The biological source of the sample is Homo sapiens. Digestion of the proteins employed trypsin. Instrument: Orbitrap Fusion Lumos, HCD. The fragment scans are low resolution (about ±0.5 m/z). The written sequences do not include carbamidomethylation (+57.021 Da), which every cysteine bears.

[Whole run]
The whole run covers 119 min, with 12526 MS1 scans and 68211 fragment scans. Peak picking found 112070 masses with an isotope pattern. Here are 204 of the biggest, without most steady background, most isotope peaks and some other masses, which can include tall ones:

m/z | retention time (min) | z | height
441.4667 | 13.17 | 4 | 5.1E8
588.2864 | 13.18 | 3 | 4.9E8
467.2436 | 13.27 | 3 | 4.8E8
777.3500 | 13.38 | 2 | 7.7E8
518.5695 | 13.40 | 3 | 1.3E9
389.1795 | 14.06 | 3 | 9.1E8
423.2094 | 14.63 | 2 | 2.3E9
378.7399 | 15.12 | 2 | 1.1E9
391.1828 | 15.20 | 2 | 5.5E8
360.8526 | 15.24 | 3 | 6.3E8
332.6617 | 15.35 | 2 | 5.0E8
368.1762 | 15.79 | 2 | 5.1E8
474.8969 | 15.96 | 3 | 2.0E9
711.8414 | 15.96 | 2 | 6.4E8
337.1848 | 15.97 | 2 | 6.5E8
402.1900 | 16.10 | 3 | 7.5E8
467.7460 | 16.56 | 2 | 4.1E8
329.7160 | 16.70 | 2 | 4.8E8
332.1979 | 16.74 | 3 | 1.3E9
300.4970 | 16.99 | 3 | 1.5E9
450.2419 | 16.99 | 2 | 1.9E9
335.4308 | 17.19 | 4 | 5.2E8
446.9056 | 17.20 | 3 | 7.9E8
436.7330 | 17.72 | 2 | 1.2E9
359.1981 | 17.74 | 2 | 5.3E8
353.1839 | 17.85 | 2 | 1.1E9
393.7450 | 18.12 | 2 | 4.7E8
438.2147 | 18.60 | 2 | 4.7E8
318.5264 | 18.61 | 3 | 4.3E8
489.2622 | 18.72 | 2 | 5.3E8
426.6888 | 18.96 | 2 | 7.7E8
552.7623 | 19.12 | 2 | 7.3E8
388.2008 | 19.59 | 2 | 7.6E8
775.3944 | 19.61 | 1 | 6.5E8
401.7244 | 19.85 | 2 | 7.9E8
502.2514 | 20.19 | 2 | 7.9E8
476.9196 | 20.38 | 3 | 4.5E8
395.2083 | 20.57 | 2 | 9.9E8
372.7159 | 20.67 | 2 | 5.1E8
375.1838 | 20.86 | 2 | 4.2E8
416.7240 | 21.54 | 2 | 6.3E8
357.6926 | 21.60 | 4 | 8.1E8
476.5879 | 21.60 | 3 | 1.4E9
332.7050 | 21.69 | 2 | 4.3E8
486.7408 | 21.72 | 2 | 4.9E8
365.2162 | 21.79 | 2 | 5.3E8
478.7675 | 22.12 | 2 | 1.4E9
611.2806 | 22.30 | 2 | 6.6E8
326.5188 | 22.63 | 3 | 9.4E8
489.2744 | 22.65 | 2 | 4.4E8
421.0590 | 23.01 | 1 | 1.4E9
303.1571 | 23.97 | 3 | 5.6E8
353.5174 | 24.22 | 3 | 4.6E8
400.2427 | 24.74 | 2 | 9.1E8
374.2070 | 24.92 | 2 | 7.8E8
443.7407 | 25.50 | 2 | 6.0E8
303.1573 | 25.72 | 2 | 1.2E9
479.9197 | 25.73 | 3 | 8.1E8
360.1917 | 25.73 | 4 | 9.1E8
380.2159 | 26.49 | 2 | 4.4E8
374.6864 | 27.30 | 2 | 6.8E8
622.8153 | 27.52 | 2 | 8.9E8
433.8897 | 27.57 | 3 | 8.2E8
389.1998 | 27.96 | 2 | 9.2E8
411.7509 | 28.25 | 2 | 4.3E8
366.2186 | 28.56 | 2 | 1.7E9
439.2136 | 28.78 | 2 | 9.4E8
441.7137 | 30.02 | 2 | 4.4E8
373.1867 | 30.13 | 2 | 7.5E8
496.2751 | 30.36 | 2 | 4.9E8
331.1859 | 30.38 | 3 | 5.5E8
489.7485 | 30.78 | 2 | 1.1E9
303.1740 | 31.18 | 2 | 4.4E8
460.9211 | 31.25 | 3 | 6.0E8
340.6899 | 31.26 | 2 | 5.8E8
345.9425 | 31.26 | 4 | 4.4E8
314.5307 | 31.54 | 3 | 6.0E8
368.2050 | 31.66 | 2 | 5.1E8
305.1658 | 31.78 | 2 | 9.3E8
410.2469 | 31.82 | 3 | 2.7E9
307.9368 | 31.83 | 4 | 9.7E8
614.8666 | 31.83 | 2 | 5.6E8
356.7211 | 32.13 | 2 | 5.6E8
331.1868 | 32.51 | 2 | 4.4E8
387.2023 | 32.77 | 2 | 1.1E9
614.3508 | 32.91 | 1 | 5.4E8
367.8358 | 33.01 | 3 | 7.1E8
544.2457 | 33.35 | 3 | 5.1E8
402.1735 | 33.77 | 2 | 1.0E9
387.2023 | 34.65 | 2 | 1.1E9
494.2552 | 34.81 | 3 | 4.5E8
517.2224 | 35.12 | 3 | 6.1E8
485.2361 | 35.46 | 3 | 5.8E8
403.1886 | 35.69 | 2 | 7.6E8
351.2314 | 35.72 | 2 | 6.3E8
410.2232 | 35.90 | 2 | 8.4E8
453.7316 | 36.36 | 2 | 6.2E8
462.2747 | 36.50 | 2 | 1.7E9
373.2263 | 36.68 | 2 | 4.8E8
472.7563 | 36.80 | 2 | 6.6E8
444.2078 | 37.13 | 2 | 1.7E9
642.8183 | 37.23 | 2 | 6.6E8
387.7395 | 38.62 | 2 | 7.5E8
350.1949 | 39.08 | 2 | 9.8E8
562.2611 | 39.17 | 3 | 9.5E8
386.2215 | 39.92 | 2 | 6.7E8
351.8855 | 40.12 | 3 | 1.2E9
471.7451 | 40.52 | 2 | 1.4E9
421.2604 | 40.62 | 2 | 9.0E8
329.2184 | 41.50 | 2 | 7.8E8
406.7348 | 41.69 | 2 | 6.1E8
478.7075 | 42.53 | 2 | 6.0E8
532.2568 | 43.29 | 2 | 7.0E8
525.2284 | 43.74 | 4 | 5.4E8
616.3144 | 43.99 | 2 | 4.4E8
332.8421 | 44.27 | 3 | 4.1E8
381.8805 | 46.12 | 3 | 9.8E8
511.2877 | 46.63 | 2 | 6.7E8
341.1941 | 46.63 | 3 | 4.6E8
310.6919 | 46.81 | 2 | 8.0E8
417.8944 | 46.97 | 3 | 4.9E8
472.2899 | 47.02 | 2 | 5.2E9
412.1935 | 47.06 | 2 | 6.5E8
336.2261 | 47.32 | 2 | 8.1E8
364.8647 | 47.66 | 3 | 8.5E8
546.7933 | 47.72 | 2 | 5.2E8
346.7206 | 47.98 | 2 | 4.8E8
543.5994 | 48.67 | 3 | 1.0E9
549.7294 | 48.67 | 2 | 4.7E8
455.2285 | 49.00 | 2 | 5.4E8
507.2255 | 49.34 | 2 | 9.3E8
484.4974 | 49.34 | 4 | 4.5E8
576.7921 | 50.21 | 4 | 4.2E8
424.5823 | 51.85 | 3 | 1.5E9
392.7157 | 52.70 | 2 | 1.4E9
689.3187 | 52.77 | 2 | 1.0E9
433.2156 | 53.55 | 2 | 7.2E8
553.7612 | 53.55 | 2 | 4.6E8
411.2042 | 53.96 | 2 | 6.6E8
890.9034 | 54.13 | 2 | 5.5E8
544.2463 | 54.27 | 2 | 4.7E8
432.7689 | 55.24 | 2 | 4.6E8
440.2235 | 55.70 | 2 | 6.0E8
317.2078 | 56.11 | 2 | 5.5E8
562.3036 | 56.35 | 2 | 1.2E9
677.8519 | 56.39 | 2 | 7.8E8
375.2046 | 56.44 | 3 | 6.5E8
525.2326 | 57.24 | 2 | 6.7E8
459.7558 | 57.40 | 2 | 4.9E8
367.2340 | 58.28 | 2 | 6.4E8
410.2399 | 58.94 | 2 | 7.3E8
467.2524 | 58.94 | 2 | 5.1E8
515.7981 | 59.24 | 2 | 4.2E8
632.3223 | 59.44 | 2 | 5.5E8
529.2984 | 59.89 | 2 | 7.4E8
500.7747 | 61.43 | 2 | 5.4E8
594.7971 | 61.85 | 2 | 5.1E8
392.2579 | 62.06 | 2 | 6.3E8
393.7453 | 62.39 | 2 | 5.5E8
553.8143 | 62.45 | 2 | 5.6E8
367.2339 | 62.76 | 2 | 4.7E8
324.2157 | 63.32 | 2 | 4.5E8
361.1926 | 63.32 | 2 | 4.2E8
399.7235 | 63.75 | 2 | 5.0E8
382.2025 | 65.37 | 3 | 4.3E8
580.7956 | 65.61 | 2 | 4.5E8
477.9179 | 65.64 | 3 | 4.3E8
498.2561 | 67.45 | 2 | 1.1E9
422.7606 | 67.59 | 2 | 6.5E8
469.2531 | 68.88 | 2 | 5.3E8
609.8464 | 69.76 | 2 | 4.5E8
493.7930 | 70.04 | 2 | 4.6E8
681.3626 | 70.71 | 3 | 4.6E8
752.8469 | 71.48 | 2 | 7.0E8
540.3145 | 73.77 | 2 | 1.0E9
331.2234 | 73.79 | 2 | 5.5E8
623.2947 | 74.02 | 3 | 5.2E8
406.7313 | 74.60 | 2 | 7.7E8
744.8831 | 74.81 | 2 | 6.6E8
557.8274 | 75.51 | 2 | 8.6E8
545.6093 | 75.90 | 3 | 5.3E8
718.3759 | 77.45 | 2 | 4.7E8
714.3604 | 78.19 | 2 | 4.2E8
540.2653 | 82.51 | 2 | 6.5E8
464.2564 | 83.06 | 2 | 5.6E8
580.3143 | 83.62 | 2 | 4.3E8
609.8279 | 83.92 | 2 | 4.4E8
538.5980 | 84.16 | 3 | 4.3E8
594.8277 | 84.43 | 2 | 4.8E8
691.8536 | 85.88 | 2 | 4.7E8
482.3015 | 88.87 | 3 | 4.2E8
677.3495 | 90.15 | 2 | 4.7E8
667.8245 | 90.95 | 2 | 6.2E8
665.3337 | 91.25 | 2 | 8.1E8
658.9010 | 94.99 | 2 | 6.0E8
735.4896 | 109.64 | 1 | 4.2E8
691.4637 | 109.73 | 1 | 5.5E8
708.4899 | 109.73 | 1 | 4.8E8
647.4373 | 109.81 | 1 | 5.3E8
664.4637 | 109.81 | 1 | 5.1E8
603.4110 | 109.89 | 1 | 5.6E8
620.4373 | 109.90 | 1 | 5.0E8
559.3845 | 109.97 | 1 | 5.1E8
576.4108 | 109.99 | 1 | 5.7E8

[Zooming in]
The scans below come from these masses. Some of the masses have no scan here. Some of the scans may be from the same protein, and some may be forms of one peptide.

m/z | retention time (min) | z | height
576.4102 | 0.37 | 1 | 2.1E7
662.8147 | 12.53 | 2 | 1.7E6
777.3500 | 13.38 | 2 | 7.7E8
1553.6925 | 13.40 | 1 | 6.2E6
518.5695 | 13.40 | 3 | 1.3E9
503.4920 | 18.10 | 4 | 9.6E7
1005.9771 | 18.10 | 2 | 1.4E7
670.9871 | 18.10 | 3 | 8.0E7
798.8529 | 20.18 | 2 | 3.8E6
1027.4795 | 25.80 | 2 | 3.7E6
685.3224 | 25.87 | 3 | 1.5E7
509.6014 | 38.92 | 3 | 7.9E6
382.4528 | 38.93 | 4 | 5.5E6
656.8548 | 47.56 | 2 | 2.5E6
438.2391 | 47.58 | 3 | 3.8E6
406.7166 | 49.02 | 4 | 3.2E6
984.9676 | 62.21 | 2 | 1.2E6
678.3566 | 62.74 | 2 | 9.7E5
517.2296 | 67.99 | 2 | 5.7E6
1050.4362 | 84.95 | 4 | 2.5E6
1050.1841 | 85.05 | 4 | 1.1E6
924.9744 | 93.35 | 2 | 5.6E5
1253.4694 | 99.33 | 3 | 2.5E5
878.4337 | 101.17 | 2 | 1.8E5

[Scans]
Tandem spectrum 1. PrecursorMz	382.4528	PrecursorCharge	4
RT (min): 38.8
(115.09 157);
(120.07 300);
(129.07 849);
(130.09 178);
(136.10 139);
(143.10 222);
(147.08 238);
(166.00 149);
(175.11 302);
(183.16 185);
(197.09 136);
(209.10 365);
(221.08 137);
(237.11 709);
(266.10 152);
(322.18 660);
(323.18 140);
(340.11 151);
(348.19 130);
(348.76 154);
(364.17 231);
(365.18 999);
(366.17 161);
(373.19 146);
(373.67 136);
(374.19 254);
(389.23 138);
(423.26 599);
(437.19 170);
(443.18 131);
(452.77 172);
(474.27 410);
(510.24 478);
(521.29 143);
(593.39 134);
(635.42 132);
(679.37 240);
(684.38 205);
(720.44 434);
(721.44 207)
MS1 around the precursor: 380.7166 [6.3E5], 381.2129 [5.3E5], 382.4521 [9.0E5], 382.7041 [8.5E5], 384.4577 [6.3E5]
Peptide candidates:
1. VHQPGCKPLSTFR | 99%
Source protein: RNA-binding protein MEX3A (MEX3A, A1L020)
Fragment assignments: y_1 175.11, y_2 322.18, y_3 423.26, y_4 510.24, y_6 720.44, b_2 237.11, b_3 365.18, b_3^2 183.16, b_6 679.37, b_8^2 452.77, b_3-NH3 348.19, a_2 209.10, b_6^2 or b_9^3 340.11, immonium F 120.07, b_3 iso1 366.17, y_6 iso1 721.44

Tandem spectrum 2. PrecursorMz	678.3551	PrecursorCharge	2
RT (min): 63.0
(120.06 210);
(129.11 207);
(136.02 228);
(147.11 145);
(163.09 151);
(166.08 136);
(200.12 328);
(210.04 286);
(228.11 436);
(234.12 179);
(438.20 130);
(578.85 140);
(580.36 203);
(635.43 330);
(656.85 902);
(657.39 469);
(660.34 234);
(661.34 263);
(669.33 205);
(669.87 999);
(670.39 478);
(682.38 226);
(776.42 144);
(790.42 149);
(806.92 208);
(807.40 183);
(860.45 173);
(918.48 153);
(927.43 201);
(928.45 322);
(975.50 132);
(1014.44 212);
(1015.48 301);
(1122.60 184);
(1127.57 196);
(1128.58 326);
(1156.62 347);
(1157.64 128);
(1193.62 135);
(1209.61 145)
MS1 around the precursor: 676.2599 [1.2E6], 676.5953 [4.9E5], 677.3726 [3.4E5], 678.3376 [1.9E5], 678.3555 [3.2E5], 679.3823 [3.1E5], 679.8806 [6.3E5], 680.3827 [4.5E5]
Peptide candidates:
1. [Carbamyl]-RPPGEPLQGFSK | 80%
2. something else | 20%
Source protein: RNA-binding protein MEX3A (MEX3A, A1L020), if the peptide is right
Fragment assignments: y_1 147.11, y_2 234.12, y_4 438.20, y_7 776.42, y_11 1156.62, y_11^2 578.85, b_1 200.12, b_5 580.36, b_7 790.42, b_8 918.48, b_9 975.50, b_10 1122.60, b_11 1209.61, y_1-H2O 129.11, y_6-H2O 661.34, b_6-NH3 660.34, p-H2O^2 669.33, immonium F 120.06, y_11 iso1 1157.64

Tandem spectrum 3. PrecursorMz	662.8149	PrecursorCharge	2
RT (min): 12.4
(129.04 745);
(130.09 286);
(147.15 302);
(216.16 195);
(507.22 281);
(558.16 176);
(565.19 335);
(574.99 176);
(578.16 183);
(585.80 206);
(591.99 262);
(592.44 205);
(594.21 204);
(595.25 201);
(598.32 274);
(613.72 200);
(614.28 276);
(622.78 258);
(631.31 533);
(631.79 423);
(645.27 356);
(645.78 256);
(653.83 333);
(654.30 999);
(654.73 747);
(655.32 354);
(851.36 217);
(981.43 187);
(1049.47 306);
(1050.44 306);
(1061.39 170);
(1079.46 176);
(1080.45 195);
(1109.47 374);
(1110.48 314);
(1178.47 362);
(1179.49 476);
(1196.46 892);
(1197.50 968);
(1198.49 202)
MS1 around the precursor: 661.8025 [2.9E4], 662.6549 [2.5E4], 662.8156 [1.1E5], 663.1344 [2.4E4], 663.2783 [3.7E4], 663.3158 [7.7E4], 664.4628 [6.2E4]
Peptide candidates:
1. KSEEEQSSSSVK | 99%
Source protein: Heterogeneous nuclear ribonucleoproteins C1/C2 (HNRNPC, P07910)
Fragment assignments: y_1 147.15, y_5 507.22, y_6 594.21, y_8 851.36, y_10 1109.47, y_11 1196.46, b_2 216.16, b_10 1079.46, b_11 1178.47, y_1-H2O 129.04, y_11-NH3 1179.49, b_10-H2O 1061.39, p-H2O^2 653.83, p-NH3^2 654.73, y_10 iso1 1110.48

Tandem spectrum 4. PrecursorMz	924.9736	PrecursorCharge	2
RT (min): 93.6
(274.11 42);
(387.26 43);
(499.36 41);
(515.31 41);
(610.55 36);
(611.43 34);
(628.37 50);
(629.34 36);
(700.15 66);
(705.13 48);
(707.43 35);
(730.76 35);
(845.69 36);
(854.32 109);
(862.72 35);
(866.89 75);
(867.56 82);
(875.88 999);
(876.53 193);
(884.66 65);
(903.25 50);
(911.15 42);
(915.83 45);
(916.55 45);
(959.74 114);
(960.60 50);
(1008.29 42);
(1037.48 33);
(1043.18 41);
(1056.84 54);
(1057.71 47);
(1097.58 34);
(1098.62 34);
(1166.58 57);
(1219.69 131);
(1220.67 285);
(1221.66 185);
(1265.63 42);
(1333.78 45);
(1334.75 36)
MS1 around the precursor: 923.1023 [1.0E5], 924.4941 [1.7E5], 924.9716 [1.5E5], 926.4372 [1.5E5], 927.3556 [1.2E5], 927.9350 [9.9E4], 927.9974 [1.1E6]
Peptide candidates:
1. YSTYLNVHTRTHTGAK | 25%
2. [Carbamyl]-EDEQRLKDYIQQLK | 10%
3. something else | 65%
Fragment assignments under the best match: b_4 515.31, b_5 628.37, y_8-NH3 854.32

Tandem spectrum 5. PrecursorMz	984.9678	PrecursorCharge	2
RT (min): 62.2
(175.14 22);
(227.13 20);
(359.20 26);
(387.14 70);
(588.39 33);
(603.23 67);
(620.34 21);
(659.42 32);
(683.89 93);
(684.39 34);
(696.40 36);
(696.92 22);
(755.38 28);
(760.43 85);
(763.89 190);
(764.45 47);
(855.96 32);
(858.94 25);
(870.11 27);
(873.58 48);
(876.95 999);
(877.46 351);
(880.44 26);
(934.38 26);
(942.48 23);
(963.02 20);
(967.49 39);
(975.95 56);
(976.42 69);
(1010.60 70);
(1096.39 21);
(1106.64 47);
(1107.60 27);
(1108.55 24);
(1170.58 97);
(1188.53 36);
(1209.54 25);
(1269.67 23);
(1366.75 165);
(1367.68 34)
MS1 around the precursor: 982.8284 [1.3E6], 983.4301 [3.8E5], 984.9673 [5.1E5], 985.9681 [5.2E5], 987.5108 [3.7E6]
Peptide candidates:
1. TDPECPVCHITATQAIR | 99%
Source protein: RNA-binding protein MEX3A (MEX3A, A1L020)
Fragment assignments: y_1 175.14, y_3 359.20, y_5 588.39, y_6 659.42, y_7 760.43, y_8 873.58, y_9 1010.60, y_10 1170.58, y_11 1269.67, y_12 1366.75, y_12^2 683.89, y_13^2 763.89, y_15^2 876.95, y_16^2 934.38, b_5 603.23, b_9 1096.39, b_10 1209.54, p-H2O^2 975.95, y_12 iso1 1367.68

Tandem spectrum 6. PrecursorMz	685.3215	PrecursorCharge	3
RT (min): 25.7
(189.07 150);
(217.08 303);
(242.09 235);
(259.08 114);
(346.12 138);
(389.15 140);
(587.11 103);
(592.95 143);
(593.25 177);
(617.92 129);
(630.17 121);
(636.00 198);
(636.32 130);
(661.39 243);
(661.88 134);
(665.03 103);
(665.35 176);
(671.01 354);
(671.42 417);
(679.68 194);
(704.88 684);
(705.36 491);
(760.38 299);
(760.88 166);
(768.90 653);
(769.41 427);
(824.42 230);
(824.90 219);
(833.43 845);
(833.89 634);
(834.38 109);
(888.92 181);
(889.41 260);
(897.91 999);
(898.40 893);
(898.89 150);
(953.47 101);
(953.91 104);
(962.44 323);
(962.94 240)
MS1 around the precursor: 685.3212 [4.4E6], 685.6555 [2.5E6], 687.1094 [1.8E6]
Peptide candidates:
1. [Carbamyl]-SEEEQSSSSVKKDETNVK | 85%
2. something else | 15%
Source protein: Heterogeneous nuclear ribonucleoproteins C1/C2 (HNRNPC, P07910)
Fragment assignments: y_6 705.36, y_7 833.43, y_11^2 617.92, y_12^2 661.39, y_13^2 704.88, y_14^2 768.90, y_15^2 833.89, y_16^2 897.91, y_17^2 962.44, b_3 389.15, y_17-H2O^2 953.47, b_2-H2O 242.09, p-H2O^3 679.68

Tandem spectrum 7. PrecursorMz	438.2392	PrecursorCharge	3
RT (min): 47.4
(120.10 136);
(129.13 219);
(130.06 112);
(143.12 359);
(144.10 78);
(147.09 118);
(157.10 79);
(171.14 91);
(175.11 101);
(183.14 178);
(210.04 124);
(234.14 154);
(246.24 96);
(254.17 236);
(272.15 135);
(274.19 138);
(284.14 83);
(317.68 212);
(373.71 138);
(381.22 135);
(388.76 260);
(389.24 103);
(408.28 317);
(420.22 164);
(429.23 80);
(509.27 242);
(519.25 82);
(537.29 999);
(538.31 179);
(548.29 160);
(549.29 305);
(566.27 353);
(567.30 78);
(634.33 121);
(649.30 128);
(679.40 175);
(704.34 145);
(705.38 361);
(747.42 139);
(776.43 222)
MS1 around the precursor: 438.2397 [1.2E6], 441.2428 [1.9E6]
Peptide candidates:
1. RPPGEPLQGFSK | 99%
Source protein: RNA-binding protein MEX3A (MEX3A, A1L020)
Fragment assignments: y_1 147.09, y_2 234.14, y_3 381.22, y_5 566.27, y_6 679.40, y_7 776.43, y_7^2 388.76, b_2 254.17, b_4 408.28, b_5 537.29, b_6 634.33, b_6^2 317.68, b_7 747.42, y_4-H2O 420.22, y_5-H2O 548.29, y_5-NH3 549.29, b_5-H2O 519.25, b_8-H2O^2 429.23, a_5 509.27, a_1 or y_1-H2O 129.13, immonium F 120.10, b_5 iso1 538.31, y_5 iso1 567.30

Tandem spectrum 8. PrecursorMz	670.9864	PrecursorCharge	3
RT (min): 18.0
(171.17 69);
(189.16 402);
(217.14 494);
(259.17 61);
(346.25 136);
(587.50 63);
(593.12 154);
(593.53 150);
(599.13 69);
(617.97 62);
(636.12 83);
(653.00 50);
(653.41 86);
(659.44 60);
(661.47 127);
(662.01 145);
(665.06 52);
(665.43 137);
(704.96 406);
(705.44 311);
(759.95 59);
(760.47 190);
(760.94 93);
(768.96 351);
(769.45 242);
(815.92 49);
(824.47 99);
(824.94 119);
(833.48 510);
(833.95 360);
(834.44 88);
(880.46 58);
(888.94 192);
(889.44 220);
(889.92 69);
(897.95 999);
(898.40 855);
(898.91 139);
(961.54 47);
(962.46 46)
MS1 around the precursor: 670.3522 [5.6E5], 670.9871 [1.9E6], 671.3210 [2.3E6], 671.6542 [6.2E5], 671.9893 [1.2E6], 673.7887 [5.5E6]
Compared with scan 6, the neutral mass is about 43.01 Da lighter. Shared peaks include scan 6's y_6, y_7, y_11^2, y_12^2, y_13^2, y_14^2 and y_16^2. Shifted by that mass: scan 6's b_3 to 346.25.
Peptide candidates:
1. SEEEQSSSSVKKDETNVK | 99%
Source protein: Heterogeneous nuclear ribonucleoproteins C1/C2 (HNRNPC, P07910)
Fragment assignments: y_6 705.44, y_7 833.48, y_8 961.54, y_11^2 617.97, y_12^2 661.47, y_13^2 704.96, y_14^2 768.96, y_16^2 897.95, y_16^3 599.13, b_2 217.14, b_3 346.25, y_14-H2O^2 759.95, y_15-H2O^2 824.47, y_16-H2O^2 888.94, a_2 189.16, p-H2O^3 665.43

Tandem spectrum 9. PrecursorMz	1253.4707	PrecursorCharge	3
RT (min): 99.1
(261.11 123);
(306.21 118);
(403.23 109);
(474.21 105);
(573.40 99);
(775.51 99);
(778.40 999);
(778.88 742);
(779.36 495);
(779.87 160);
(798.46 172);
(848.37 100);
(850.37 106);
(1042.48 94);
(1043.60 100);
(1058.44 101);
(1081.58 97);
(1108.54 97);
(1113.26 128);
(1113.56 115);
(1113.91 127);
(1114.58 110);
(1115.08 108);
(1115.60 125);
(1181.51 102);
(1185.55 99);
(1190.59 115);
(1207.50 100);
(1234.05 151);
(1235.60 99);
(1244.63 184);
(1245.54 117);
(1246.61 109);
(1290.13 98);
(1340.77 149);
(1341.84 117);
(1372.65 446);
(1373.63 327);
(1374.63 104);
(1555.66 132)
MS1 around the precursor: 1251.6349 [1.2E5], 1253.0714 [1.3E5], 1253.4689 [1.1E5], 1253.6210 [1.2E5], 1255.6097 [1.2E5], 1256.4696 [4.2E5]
Peptide candidates: no confident match

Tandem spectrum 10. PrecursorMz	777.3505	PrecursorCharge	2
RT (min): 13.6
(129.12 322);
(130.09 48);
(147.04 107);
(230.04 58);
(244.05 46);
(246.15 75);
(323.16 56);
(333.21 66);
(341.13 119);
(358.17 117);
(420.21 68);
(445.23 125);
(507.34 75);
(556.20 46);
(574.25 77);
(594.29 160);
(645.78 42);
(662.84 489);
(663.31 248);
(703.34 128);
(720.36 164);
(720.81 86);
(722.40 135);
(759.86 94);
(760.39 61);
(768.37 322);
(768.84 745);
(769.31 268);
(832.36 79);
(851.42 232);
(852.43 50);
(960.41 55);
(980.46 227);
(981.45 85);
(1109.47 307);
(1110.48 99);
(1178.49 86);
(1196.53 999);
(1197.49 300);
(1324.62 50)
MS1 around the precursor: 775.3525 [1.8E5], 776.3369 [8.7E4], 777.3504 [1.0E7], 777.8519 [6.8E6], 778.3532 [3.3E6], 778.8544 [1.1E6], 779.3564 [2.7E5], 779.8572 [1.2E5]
Against scan 3, this peptide measures about 229.07 Da heavier. Shared peaks include scan 3's y_1, y_5, y_6, y_8, y_10 and y_11. Moved by the same mass: that scan's b_2 to 445.23 (b_4 here).
Peptide candidates:
1. NDKSEEEQSSSSVK | 99%
Source protein: Heterogeneous nuclear ribonucleoproteins C1/C2 (HNRNPC, P07910)
Fragment assignments: y_1 147.04, y_2 246.15, y_3 333.21, y_4 420.21, y_5 507.34, y_6 594.29, y_7 722.40, y_8 851.42, y_9 980.46, y_10 1109.47, y_11 1196.53, y_12 1324.62, y_12^2 662.84, y_13^2 720.36, b_2 230.04, b_3 358.17, b_4 445.23, b_5 574.25, b_6 703.34, b_7 832.36, b_8 960.41, y_1-H2O 129.12, y_11-H2O 1178.49, b_3-NH3 341.13, b_5-H2O 556.20, b_12-H2O^2 645.78, p-H2O^2 768.84, y_8 iso1 852.43, y_9 iso1 981.45, y_10 iso1 1110.48, y_11 iso1 1197.49

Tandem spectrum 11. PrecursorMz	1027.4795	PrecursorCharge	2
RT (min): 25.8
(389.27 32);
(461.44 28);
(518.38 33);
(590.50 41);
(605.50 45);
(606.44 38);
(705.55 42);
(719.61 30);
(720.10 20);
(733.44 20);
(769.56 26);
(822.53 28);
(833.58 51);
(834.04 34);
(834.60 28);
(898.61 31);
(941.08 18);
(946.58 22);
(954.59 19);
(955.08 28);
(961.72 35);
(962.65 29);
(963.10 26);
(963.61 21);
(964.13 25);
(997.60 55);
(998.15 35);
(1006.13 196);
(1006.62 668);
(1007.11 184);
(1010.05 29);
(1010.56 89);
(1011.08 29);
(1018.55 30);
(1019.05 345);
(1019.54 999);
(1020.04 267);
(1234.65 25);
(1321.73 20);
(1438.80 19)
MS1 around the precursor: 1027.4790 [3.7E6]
Compared with scan 8, this peptide measures about 43.01 Da heavier. Recurring here: scan 8's y_7 and y_8. Moved by the same mass: that scan's b_3 to 389.27.
Peptide candidates:
1. [Carbamyl]-SEEEQSSSSVKKDETNVK | 70%
2. something else | 30%
Source protein: Heterogeneous nuclear ribonucleoproteins C1/C2 (HNRNPC, P07910), if the peptide is right
Fragment assignments: y_4 461.44, y_5 590.50, y_7 833.58, y_8 961.72, b_3 389.27, b_4 518.38, b_6 733.44, p-H2O^2 1018.55

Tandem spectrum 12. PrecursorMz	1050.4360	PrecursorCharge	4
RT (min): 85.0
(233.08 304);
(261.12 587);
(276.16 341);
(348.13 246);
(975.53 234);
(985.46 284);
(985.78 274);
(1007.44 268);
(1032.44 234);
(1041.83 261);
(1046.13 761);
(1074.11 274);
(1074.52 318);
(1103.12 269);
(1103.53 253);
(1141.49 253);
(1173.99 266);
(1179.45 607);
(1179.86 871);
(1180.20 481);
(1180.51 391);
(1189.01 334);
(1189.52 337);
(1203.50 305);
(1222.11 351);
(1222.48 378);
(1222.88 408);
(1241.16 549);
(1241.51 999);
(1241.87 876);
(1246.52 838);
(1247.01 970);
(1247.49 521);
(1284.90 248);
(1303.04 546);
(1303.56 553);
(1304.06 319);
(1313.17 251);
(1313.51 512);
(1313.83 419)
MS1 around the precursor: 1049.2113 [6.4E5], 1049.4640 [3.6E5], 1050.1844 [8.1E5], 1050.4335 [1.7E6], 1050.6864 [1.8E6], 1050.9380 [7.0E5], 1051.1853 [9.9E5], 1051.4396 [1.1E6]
Peptide candidates:
1. MESEGGADDSAEEGDLLDDDDNEDRGDDQLELIKDDEK with an M+1 precursor | 85%
2. something else | 15%
Source protein: Heterogeneous nuclear ribonucleoproteins C1/C2 (HNRNPC, P07910)
Fragment assignments: y_2 276.16, y_20^2 1189.01, y_21^2 1247.01, y_22^2 1303.56, y_26^3 1007.44, y_29^3 1103.12, y_31^3 1179.86, y_32^3 1203.50, y_33^3 1222.48, y_34^3 1241.51, y_36^3 1313.51, b_2 261.12, b_3 348.13, b_12 1179.45, b_11-H2O 1032.44, a_2 233.08, y_28^3 or y_18^2 1074.11

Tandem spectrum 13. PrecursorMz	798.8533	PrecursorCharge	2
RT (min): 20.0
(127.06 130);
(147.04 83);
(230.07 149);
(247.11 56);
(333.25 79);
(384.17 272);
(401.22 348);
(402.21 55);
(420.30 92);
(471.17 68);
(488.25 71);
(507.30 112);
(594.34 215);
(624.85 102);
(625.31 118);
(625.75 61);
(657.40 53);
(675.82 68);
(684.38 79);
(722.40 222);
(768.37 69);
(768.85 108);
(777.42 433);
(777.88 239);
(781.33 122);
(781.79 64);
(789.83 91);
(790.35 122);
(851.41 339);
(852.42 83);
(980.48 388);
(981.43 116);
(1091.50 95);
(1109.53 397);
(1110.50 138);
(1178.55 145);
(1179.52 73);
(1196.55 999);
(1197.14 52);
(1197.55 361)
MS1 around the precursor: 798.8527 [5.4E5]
Compared with scan 10, the neutral mass is about 43.01 Da heavier. Shared peaks include that scan's y_4, y_5, y_6, y_7, y_8, y_9, y_10 and y_11. Moved by the same mass, divided by the ion's charge: that scan's b_3 to 401.22, b_4 to 488.25, y_12^2 to 684.38.
Peptide candidates:
1. NDK[Carbamyl]SEEEQSSSSVK | 90%
Source protein: Heterogeneous nuclear ribonucleoproteins C1/C2 (HNRNPC, P07910)
Fragment assignments: y_1 147.04, y_3 333.25, y_4 420.30, y_5 507.30, y_6 594.34, y_7 722.40, y_8 851.41, y_9 980.48, y_10 1109.53, y_11 1196.55, y_12^2 684.38, b_2 230.07, b_3 401.22, b_4 488.25, y_10-H2O 1091.50, y_11-H2O 1178.55, b_3-NH3 384.17, b_4-NH3 471.17, p-H2O^2 789.83, y_8 iso1 852.42, y_9 iso1 981.43, y_10 iso1 1110.50

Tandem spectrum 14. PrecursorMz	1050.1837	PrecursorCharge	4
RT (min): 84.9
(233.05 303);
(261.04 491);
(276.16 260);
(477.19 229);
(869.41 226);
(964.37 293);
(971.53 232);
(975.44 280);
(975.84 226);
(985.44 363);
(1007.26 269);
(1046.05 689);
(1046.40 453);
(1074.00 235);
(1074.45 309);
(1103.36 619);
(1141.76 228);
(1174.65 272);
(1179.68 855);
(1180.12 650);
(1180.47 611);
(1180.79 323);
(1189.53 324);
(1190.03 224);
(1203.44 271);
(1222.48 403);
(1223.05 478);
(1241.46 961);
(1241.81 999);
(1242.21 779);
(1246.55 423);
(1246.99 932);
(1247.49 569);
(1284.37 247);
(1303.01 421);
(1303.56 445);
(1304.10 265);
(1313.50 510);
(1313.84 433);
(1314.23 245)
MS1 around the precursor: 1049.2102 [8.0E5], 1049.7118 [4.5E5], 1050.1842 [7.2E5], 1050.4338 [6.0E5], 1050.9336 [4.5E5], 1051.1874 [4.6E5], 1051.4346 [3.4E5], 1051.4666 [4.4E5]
Peptide candidates:
1. MESEGGADDSAEEGDLLDDDDNEDRGDDQLELIKDDEK | 90%
Source protein: Heterogeneous nuclear ribonucleoproteins C1/C2 (HNRNPC, P07910)
Fragment assignments: y_2 276.16, y_21^2 1246.99, y_22^2 1303.56, y_22^3 869.41, y_25^3 964.37, y_26^3 1007.26, y_32^3 1203.44, y_33^3 1222.48, y_34^3 1241.46, y_35^3 1284.37, y_36^3 1313.50, b_2 261.04, b_4 477.19, y_8-H2O 971.53, a_2 233.05, y_28^3 or y_18^2 1074.00, p-H2O^4 1046.05

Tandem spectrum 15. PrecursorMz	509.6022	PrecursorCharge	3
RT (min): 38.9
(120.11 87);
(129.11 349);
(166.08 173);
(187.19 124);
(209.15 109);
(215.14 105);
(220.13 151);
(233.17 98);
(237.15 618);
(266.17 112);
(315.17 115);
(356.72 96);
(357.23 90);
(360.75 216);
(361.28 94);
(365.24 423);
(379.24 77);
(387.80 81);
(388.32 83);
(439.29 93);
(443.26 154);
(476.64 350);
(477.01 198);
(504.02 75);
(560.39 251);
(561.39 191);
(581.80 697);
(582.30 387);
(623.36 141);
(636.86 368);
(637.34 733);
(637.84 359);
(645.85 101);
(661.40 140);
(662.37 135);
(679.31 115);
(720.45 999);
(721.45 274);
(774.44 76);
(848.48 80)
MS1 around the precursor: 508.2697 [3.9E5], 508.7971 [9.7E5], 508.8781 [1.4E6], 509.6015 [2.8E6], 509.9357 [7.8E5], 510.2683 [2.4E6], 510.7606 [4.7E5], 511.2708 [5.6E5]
The same neutral mass as scan 1, in a different charge state and at about the same time. Shared peaks include scan 1's b_2, b_3, b_6 and y_6.
Peptide candidates:
1. VHQPGCKPLSTFR | 90%
Source protein: RNA-binding protein MEX3A (MEX3A, A1L020)
Fragment assignments: y_5 623.36, y_6 720.45, y_6^2 360.75, y_7 848.48, y_10^2 581.80, y_10^3 388.32, y_11^2 645.85, y_12^3 476.64, b_2 237.15, b_3 365.24, b_6 679.31, y_11-H2O^2 636.86, a_2 209.15, immonium F 120.11, y_6 iso1 721.45

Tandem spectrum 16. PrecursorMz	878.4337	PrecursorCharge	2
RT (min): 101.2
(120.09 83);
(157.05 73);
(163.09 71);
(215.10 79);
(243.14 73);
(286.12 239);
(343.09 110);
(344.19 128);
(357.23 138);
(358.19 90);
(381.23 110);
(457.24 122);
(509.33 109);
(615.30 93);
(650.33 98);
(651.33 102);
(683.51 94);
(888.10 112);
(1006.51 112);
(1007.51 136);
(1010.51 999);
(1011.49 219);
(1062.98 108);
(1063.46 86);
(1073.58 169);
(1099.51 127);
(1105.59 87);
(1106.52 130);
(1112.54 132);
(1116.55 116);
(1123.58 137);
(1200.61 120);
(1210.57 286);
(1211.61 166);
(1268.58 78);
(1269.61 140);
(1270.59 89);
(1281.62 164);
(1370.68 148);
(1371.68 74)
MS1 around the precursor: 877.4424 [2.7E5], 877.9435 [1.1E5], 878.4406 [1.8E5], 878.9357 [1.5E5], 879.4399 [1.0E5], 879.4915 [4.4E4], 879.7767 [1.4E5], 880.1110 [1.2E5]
Peptide candidates:
1. ELTMASLPFTFDVER | 95%
Source protein: 5'-3' exoribonuclease 2 (XRN2, Q9H0D6)
Fragment assignments: y_8 1010.51, y_9 1123.58, y_10 1210.57, y_11 1281.62, b_2 243.14, b_3 344.19, y_1-H2O 157.05, y_2-H2O 286.12, y_9-H2O 1105.59, y_9-NH3 1106.52, b_4-H2O 457.24, b_6-H2O 615.30, b_10-H2O 1073.58, a_2 215.10, immonium F 120.09, y_8 iso1 1011.49, y_10 iso1 1211.61

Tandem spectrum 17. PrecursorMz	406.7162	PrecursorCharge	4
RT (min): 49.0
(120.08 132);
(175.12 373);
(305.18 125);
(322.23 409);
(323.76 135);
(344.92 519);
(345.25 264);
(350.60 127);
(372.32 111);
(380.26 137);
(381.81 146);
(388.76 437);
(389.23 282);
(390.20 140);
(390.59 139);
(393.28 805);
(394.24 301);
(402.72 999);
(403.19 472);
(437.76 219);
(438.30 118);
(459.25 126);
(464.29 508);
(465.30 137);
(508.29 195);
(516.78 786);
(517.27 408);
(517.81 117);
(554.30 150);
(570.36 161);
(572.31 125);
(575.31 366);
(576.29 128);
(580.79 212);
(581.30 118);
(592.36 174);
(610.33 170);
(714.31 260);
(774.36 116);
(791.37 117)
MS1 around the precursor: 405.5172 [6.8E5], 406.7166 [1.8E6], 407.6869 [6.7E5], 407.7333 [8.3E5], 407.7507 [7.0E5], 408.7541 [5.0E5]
Peptide candidates:
1. [Carbamyl]-DRRPVHLDQAAFR | 75%
2. something else | 25%
Source protein: 5'-3' exoribonuclease 2 (XRN2, Q9H0D6), if the peptide is right
Fragment assignments: y_1 175.12, y_2 322.23, y_3 393.28, y_4 464.29, y_5 592.36, b_6^2 402.72, b_7^2 459.25, b_8^2 516.78, b_8^3 344.92, b_9^2 580.79, y_2-NH3 305.18, y_5-NH3 575.31, immonium F 120.08, y_3 iso1 394.24, y_4 iso1 465.30, y_5-NH3 iso1 576.29

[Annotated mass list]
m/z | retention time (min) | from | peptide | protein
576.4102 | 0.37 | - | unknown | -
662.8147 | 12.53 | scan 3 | KSEEEQSSSSVK | HNRNPC
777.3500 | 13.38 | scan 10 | NDKSEEEQSSSSVK | HNRNPC
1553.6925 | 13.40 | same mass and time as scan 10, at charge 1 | NDKSEEEQSSSSVK | HNRNPC
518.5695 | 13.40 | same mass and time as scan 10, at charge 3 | NDKSEEEQSSSSVK | HNRNPC
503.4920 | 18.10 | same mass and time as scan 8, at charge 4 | SEEEQSSSSVKKDETNVK | HNRNPC
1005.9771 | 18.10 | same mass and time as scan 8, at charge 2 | SEEEQSSSSVKKDETNVK | HNRNPC
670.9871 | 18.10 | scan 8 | SEEEQSSSSVKKDETNVK | HNRNPC
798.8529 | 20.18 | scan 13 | NDK[Carbamyl]SEEEQSSSSVK | HNRNPC
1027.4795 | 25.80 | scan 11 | [Carbamyl]-SEEEQSSSSVKKDETNVK (uncertain) | HNRNPC, if the peptide is right
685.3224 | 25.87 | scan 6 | [Carbamyl]-SEEEQSSSSVKKDETNVK | HNRNPC
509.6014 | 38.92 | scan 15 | VHQPGCKPLSTFR | MEX3A
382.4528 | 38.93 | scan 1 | VHQPGCKPLSTFR | MEX3A
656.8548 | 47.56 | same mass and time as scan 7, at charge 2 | RPPGEPLQGFSK | MEX3A
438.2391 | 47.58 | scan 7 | RPPGEPLQGFSK | MEX3A
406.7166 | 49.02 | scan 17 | [Carbamyl]-DRRPVHLDQAAFR (uncertain) | XRN2, if the peptide is right
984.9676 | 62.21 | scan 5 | TDPECPVCHITATQAIR | MEX3A
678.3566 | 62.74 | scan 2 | [Carbamyl]-RPPGEPLQGFSK (uncertain) | MEX3A, if the peptide is right
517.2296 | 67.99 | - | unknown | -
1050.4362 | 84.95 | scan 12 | MESEGGADDSAEEGDLLDDDDNEDRGDDQLELIKDDEK with an M+1 precursor | HNRNPC
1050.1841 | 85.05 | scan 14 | MESEGGADDSAEEGDLLDDDDNEDRGDDQLELIKDDEK | HNRNPC
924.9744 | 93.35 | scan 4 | YSTYLNVHTRTHTGAK (only a guess) | -
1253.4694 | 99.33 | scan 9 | unknown | -
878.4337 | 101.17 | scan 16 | ELTMASLPFTFDVER | XRN2

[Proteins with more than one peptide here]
- Scans 1, 5, 7 and 15: 3 peptides of RNA-binding protein MEX3A (MEX3A, A1L020). These scans cover residues 323-335, 443-454 and 501-517 of its 520 residues. Scan 2 may belong here too.
- Scans 3, 6, 8, 10, 12, 13 and 14: 4 peptides of Heterogeneous nuclear ribonucleoproteins C1/C2 (HNRNPC, P07910). These scans cover residues 230-288 of its 306 residues. Scan 11 may belong here too.